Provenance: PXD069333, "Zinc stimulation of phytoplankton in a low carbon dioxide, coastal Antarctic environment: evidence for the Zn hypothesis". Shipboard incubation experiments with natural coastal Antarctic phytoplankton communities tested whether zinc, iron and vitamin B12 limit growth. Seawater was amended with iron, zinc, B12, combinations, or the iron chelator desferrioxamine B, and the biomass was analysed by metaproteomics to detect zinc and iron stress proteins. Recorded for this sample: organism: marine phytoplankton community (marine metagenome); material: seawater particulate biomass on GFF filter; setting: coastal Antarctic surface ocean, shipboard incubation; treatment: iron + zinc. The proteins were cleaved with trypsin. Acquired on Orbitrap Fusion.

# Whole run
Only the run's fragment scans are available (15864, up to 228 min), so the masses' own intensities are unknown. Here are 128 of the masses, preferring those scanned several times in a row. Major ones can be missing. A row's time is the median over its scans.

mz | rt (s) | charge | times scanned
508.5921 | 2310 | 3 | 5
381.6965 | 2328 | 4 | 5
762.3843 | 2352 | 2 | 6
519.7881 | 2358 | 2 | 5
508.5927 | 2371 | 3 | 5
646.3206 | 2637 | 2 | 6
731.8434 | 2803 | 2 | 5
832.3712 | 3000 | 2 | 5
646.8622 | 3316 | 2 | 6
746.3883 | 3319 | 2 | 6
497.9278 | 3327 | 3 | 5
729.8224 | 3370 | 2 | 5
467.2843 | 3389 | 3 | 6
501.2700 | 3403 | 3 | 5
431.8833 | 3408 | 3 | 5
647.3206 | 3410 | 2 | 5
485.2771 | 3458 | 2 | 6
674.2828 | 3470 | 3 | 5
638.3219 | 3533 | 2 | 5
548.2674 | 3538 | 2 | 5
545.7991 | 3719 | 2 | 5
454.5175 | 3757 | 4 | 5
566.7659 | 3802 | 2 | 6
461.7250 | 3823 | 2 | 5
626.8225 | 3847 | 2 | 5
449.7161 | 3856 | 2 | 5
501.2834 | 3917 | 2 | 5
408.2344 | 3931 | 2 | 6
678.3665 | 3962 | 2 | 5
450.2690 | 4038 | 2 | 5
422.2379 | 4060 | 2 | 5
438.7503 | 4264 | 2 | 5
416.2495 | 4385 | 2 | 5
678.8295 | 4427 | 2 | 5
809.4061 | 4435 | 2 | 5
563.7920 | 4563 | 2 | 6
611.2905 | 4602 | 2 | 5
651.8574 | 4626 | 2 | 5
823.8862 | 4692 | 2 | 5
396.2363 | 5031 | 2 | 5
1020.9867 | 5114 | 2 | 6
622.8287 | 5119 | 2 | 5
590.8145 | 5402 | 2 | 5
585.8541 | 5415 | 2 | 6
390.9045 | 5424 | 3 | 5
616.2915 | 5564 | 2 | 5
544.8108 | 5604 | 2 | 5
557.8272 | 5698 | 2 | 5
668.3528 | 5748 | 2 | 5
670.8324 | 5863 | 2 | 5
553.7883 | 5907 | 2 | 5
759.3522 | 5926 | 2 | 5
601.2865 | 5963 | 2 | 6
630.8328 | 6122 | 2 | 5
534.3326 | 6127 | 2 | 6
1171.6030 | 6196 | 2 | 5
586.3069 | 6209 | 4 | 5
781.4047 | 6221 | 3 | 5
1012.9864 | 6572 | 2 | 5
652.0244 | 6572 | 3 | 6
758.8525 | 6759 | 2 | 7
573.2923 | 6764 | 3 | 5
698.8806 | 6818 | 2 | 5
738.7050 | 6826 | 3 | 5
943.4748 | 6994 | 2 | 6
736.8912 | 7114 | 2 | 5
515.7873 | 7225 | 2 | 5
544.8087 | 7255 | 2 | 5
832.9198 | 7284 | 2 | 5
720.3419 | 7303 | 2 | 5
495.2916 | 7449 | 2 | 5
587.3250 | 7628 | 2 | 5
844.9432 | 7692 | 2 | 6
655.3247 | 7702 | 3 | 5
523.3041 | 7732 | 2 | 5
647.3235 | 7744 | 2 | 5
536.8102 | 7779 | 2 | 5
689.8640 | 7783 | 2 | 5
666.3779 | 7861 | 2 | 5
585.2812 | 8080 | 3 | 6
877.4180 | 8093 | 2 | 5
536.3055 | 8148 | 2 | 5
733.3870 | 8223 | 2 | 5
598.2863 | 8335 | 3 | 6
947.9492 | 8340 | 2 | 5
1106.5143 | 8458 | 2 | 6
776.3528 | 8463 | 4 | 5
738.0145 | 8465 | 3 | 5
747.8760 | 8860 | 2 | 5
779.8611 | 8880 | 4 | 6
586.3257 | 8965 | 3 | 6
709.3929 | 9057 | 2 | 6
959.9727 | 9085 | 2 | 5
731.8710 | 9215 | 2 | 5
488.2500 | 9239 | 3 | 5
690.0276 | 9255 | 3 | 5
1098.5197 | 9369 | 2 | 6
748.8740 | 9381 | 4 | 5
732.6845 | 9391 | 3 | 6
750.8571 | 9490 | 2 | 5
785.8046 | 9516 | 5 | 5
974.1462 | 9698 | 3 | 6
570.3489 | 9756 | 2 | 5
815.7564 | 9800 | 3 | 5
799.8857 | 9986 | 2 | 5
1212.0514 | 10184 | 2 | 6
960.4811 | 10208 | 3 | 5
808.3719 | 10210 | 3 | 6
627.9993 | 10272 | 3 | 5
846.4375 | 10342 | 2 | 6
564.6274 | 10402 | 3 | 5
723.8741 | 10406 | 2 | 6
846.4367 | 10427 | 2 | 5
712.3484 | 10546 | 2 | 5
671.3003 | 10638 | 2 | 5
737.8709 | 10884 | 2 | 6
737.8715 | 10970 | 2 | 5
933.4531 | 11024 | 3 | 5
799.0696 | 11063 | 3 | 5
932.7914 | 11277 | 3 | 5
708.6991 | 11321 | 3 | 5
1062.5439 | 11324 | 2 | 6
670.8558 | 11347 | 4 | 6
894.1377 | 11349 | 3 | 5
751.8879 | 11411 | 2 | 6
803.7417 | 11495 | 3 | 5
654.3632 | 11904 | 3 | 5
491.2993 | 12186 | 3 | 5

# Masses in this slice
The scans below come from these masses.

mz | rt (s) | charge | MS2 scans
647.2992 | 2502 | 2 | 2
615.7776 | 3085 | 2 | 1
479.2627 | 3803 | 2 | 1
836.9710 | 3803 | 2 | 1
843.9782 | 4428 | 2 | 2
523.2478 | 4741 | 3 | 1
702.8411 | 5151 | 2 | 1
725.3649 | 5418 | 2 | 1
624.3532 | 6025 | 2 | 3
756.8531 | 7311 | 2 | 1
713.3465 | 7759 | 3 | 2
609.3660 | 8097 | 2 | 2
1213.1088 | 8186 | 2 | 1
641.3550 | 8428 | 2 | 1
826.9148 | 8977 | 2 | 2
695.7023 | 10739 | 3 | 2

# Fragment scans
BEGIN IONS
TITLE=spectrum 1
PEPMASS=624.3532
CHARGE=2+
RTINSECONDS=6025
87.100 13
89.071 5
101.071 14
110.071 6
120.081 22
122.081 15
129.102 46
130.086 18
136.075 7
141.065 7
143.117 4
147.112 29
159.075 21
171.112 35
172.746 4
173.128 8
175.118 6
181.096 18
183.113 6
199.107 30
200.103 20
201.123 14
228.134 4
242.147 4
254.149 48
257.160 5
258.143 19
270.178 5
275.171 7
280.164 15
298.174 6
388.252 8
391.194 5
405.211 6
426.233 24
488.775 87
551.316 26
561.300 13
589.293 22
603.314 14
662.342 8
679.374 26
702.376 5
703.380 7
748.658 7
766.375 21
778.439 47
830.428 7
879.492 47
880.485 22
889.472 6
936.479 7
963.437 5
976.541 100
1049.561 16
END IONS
What each peak is: Q immonium (101.071), y1-H2O (129.102), y1-NH3 (130.086), Y immonium (136.075), b2-H2O (141.065), y1 (147.112), b2 (159.075), internal-PT-CO (171.112), internal-SI-CO (173.128), internal-PT-H2O (181.096), internal-SI-H2O (183.113), internal-PT (199.107), internal-SI (201.123), internal-VQ (228.134), internal-LQ (242.147), b3-H2O (254.149), y2-H2O (257.160), y2-NH3 (258.143), y2 (275.171), internal-SIP-H2O (280.164), internal-SIP (298.174), y3 (388.252), internal-VQY (391.194), internal-QYL (405.211), internal-PTVQ (426.233), y8^2+ (488.775), y4 (551.316), internal-PTVQY (589.293), y5-NH3 (662.342), y5 (679.374), internal-PTVQYL (702.376), y6 (778.439), y7 (879.492), y8 (976.541)
Peptide call: ASIPTVQYLQK, probability 99%

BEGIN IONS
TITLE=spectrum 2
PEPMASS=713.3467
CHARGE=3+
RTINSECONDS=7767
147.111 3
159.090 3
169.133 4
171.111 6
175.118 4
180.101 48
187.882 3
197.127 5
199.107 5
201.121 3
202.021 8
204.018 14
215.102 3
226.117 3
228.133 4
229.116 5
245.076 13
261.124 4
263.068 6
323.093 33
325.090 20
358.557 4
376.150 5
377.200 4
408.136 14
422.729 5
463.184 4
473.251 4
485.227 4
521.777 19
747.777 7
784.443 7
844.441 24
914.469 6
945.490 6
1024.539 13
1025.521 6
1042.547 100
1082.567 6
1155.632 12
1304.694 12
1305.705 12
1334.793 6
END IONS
What each peak is: y1 (147.111), internal-PT-CO (171.111), y3-H2O^2+ (180.101), b2-CH4SO (197.127), internal-PT (199.107), internal-SI (201.121), internal-ID (229.116), internal-DE (245.076), b2 (261.124), internal-M(ox)D (263.068), b3 (376.150), y3 (377.200), internal-DEY (408.136), y7^2+ (422.729), b4 (463.184), y8^2+ (473.251), y9^2+ (521.777), y7 (844.441), y8 (945.490), y9-H2O (1024.539), y9-NH3 (1025.521), y9 (1042.547), y10 (1155.632)
Peptide call: LM(ox)DSIDEYIPTPVRDTEK, probability 99%

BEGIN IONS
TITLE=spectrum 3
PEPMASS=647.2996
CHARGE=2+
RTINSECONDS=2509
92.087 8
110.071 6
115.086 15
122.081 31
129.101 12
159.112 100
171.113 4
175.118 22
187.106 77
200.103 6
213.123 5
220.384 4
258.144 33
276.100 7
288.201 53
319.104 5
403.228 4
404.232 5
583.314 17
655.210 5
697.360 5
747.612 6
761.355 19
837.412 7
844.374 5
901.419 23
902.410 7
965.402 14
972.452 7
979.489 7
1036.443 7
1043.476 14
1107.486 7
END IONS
What each peak is: a2 (159.112), internal-VA (171.113), y1 (175.118), b2 (187.106), internal-AAG (200.103), b3 (258.144), internal-AGM(ox) (276.100), y2 (288.201), internal-GM(ox)N (319.104), y3 (403.228), y5-CH4SO (583.314), y6-CH4SO (697.360), y6 (761.355), y8-CH4SO (901.419), y9-CH4SO (972.452), y9 (1036.443), y10 (1107.486)
Peptide call: SVAAGM(ox)NPM(ox)DLR, probability 99%

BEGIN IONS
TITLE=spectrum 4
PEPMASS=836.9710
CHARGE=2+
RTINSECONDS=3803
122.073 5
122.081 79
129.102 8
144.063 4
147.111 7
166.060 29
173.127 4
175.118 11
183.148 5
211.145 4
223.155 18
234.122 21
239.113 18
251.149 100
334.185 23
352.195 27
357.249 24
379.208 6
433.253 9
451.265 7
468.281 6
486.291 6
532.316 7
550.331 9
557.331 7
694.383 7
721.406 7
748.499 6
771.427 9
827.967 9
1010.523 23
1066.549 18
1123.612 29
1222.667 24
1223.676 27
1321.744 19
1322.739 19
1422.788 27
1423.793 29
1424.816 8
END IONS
What each peak is: y1-H2O (129.102), y1 (147.111), internal-PL-CO (183.148), internal-PL (211.145), a2 (223.155), internal-HT (239.113), b2 (251.149), b3-H2O (334.185), b3 (352.195), y3 (357.249), b4-H2O (433.253), b4 (451.265), y4-H2O (468.281), y4 (486.291), b5-H2O (532.316), b5 (550.331), y5 (557.331), y6 (694.383), y14-H2O^2+ (771.427), parent-H2O^2+ (827.967), y9 (1010.523), y10 (1123.612), y11 (1222.667), y11 isotope (1223.676), y12 (1321.744), y12 isotope (1322.739), y13 (1422.788), y13 isotope (1423.793)
Peptide call: IHTVVISTQHAEPLK, probability 99%

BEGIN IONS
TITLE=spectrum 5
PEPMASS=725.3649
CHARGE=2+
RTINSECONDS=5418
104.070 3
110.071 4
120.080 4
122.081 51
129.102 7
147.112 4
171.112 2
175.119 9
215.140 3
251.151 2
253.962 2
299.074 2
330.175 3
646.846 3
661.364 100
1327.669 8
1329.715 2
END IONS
What each peak is: nothing assigned
Peptide call: no reliable match

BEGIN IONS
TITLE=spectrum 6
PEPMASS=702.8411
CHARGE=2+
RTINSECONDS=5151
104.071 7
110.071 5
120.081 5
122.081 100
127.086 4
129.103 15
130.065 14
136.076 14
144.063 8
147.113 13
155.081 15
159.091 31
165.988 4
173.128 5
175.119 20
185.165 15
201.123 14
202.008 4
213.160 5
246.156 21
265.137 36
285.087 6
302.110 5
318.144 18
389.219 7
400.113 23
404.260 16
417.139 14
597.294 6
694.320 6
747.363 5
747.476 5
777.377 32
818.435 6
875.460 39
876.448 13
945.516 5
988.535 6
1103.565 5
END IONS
What each peak is: W immonium (159.091), y1 (175.119), b2 (302.110), y3 (404.260), b3 (417.139), parent-NH3^2+ (694.320), y7 (818.435), y8 (875.460), y9 (988.535), y10 (1103.565)
Peptide call: WDDIGGLEDTKR, probability 99%

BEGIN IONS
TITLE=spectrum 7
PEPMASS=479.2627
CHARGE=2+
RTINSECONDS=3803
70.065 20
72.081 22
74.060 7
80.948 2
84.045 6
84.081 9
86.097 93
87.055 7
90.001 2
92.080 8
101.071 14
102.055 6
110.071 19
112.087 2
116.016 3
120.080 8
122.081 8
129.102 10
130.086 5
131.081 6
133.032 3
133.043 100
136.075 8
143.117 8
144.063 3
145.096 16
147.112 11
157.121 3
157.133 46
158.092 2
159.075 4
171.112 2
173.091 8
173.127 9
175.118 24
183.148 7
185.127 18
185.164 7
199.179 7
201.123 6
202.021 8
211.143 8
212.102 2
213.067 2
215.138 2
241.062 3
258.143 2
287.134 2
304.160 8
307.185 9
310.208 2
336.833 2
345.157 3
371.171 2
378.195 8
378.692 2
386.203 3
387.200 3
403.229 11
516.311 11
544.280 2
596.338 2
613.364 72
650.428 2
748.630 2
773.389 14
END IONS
What each peak is: P immonium (70.065), V immonium (72.081), E-H2O immonium (84.045), L/I immonium (86.097), E immonium (102.055), R-NH3 immonium (112.087), C(cam) immonium (133.043), a2 (157.133), y1-NH3 (158.092), y1 (175.118), internal-PI-CO (183.148), b2 (185.127), internal-PI (211.143), y2-NH3 (287.134), y2 (304.160), y5^2+ (307.185), internal-PIV (310.208), b3 (345.157), internal-LC(cam)P (371.171), y6-H2O^2+ (378.195), y3-NH3 (386.203), y6^2+ (387.200), y3 (403.229), y4 (516.311), y5-NH3 (596.338), y5 (613.364), y6 (773.389)
Peptide call: ALC(cam)PIVER, probability 90%

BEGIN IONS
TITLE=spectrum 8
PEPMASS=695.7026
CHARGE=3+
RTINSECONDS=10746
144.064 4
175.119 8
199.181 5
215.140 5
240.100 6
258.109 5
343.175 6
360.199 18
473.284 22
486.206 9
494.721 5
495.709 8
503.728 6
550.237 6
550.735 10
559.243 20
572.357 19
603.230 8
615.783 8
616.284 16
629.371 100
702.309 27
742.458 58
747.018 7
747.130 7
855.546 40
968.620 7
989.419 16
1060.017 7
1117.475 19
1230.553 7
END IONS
What each peak is: y1 (175.119), internal-EQ-H2O (240.100), internal-EQ (258.109), y3-NH3 (343.175), y3 (360.199), y4 (473.284), b9-H2O^2+ (486.206), b10-H2O^2+ (550.237), b10-NH3^2+ (550.735), b10^2+ (559.243), y5 (572.357), b5 (603.230), b11^2+ (615.783), y6 (629.371), b6 (702.309), y7 (742.458), y8 (855.546), y9 (968.620), b9 (989.419), b10 (1117.475), b11 (1230.553)
Peptide call: M(ox)GHNFVGTEQLLLGVIGQR, probability 98%

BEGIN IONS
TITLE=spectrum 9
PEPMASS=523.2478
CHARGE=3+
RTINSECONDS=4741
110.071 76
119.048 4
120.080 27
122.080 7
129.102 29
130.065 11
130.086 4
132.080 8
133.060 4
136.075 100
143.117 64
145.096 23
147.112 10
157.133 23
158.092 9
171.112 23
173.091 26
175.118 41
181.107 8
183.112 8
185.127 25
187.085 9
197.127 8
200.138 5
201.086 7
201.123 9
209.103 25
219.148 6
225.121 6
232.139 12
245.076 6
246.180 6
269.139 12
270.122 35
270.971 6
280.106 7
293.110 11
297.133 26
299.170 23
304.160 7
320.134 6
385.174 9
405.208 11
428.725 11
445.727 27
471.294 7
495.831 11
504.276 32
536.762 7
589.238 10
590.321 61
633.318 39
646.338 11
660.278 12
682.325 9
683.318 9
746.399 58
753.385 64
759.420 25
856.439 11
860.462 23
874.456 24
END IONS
What each peak is: nothing assigned
Peptide call: unidentified

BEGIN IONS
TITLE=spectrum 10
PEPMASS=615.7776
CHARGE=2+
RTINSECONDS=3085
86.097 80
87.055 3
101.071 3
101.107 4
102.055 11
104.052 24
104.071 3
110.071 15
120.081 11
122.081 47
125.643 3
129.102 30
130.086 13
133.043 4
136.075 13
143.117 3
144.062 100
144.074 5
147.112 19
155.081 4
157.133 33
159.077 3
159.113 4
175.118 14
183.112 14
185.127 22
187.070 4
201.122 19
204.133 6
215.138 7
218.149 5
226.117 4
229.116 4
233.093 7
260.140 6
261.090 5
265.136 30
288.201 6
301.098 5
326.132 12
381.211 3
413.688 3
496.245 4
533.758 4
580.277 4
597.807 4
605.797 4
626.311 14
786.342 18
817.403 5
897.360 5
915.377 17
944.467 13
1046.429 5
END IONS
What each peak is: L/I immonium (86.097), K immonium (101.107), E immonium (102.055), M immonium (104.052), y1-H2O (129.102), y1-NH3 (130.086), C(cam) immonium (133.043), Y immonium (136.075), y1 (147.112), a2 (157.133), b2 (185.127), y2-NH3 (201.122), y2 (218.149), internal-ME-CO (233.093), internal-ME (261.090), y3 (381.211), y6 (626.311), y7 (786.342), y8 (915.377), y9 (1046.429)
Peptide call: LAMEC(cam)GSTYAK, probability 99%

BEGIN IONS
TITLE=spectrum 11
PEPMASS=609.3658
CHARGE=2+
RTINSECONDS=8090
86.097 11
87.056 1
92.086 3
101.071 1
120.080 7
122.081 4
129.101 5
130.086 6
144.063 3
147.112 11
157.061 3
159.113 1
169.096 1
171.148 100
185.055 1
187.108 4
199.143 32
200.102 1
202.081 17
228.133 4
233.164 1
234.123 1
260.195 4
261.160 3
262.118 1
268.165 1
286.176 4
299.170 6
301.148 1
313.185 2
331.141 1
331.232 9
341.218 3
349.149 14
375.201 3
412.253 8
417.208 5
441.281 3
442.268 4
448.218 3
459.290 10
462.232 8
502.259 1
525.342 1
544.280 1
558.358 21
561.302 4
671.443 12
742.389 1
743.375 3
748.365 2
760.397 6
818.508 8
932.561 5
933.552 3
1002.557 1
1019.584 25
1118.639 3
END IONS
What each peak is: L/I immonium (86.097), N immonium (87.056), Q immonium (101.071), F immonium (120.080), y1-H2O (129.101), y1-NH3 (130.086), y1 (147.112), internal-VS-CO (159.113), internal-VS-H2O (169.096), a2 (171.148), internal-VS (187.108), b2 (199.143), internal-QA (200.102), internal-SN (202.081), internal-VQ (228.133), internal-FI-CO (233.164), internal-NF-CO (234.123), y2 (260.195), internal-FI (261.160), internal-NF (262.118), b3-H2O (268.165), b3 (286.176), internal-VQA (299.170), internal-VSN (301.148), internal-QAI (313.185), internal-SNF-H2O (331.141), y3 (331.232), internal-IVQ (341.218), internal-SNF (349.149), internal-NFI (375.201), internal-IVQA (412.253), y4-H2O (441.281), y4-NH3 (442.268), internal-VSNF (448.218), y4 (459.290), internal-SNFI (462.232), y5 (558.358), y6 (671.443), y7 (818.508), y8 (932.561), y9-NH3 (1002.557), y9 (1019.584)
Peptide call: VVSNFIVQAIK, probability 99%

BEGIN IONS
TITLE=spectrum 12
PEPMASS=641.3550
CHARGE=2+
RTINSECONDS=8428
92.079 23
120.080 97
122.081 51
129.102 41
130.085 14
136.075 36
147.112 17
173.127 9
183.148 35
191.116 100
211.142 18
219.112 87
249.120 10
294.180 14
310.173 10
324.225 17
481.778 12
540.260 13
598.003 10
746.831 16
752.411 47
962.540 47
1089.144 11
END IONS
What each peak is: F immonium (120.080), y1-H2O (129.102), y1-NH3 (130.085), Y immonium (136.075), y1 (147.112), internal-PL-CO (183.148), a2 (191.116), internal-PL (211.142), b2 (219.112), internal-FT (249.120), y2 (310.173), internal-PLL (324.225), y8^2+ (481.778), y4 (540.260), y6 (752.411), y8 (962.540)
Peptide call: AFTPLLVETYK, probability 99%

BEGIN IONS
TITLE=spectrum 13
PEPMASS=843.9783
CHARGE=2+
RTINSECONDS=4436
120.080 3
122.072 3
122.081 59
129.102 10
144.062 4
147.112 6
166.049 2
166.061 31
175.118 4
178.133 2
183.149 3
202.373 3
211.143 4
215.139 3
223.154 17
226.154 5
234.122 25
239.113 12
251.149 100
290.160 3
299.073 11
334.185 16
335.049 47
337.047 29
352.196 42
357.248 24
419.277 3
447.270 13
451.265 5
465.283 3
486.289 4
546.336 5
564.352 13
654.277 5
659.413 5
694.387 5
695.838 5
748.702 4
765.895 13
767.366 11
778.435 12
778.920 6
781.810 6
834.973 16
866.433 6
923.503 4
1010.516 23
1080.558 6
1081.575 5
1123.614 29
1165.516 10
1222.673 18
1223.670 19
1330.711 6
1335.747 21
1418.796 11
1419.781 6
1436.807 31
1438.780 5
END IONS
What each peak is: nothing assigned
Peptide call: unknown

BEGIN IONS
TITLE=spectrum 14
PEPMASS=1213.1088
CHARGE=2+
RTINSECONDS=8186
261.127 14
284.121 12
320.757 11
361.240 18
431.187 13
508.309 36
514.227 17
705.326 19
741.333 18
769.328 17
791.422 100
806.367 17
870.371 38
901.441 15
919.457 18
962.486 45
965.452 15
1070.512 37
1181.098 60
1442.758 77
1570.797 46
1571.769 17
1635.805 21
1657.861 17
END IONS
What each peak is: b2 (261.127), internal-PGE (284.121), y3 (361.240), internal-PGEF (431.187), y4 (508.309), b6-CH4SO (705.326), a6 (741.333), b6 (769.328), y7 (791.422), b7 (870.371), b8-CH4SO (919.457), y9 (962.486), b8-H2O (965.452), parent-CH4SO^2+ (1181.098), y14 (1442.758)
Peptide call: LM(ox)NQEHTIGPVNIGNPGEFTIK, probability 90%

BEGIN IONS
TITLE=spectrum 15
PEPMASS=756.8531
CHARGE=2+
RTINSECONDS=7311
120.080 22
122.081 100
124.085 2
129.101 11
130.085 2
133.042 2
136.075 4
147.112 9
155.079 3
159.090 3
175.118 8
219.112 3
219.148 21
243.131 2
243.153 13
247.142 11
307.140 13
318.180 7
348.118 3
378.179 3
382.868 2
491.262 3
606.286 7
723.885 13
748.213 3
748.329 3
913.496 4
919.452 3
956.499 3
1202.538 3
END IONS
What each peak is: F immonium (120.080), y1-H2O (129.101), y1-NH3 (130.085), C(cam) immonium (133.042), y1 (147.112), a2 (219.148), b2 (247.142), y2 (307.140), b3 (318.180), internal-AEM(ox) (348.118), y3 (378.179), y4 (491.262), y5 (606.286), parent-NH3^2+ (748.329), y8 (919.452)
Peptide call: VFAEM(ox)EALDLAC(cam)K, probability 99%

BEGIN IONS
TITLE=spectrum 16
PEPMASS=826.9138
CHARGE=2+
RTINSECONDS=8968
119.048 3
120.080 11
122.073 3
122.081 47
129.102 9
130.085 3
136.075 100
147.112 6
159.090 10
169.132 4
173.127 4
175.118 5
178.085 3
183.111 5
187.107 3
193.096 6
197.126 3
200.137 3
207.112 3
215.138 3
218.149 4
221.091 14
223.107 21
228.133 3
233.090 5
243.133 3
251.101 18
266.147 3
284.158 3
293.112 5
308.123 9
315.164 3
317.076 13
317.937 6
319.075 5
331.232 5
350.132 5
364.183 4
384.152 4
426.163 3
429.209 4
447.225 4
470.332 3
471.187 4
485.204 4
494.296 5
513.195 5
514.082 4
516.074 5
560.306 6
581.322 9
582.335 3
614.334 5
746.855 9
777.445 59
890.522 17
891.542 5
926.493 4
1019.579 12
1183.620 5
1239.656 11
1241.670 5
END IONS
What each peak is: y1-H2O (129.102), y1-NH3 (130.085), Y immonium (136.075), y1 (147.112), internal-PV-CO (169.132), internal-VS (187.107), internal-YG-CO (193.096), internal-PV (197.126), y2-H2O (200.137), internal-EI-CO (215.138), y2 (218.149), internal-YG (221.091), a2 (223.107), b2-H2O (233.090), internal-EI (243.133), b2 (251.101), internal-PVS-H2O (266.147), internal-PVS (284.158), internal-YE (293.112), internal-SYG (308.123), y3 (331.232), internal-GYE (350.132), internal-SYL (364.183), internal-YGY (384.152), internal-PVSY (447.225), b4 (471.187), y4 (494.296), internal-YGYE (513.195), internal-PVSYL (560.306), y5 (581.322), y7 (777.445), y8 (890.522), y9 (1019.579), y11 (1239.656)
Peptide call: YSYGYEIPVSYLAK, probability 99%

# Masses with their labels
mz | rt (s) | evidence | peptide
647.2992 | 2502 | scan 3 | SVAAGM(ox)NPM(ox)DLR
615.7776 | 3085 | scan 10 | LAMEC(cam)GSTYAK
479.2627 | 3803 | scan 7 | ALC(cam)PIVER
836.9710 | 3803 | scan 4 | IHTVVISTQHAEPLK
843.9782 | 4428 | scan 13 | no label
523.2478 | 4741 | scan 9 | no label
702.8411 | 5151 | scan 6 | WDDIGGLEDTKR
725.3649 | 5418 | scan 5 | no label
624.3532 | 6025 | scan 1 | ASIPTVQYLQK
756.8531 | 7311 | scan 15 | VFAEM(ox)EALDLAC(cam)K
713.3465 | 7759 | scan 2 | LM(ox)DSIDEYIPTPVRDTEK
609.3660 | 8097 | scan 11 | VVSNFIVQAIK
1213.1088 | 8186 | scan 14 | LM(ox)NQEHTIGPVNIGNPGEFTIK
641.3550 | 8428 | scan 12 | AFTPLLVETYK
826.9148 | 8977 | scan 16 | YSYGYEIPVSYLAK
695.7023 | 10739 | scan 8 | M(ox)GHNFVGTEQLLLGVIGQR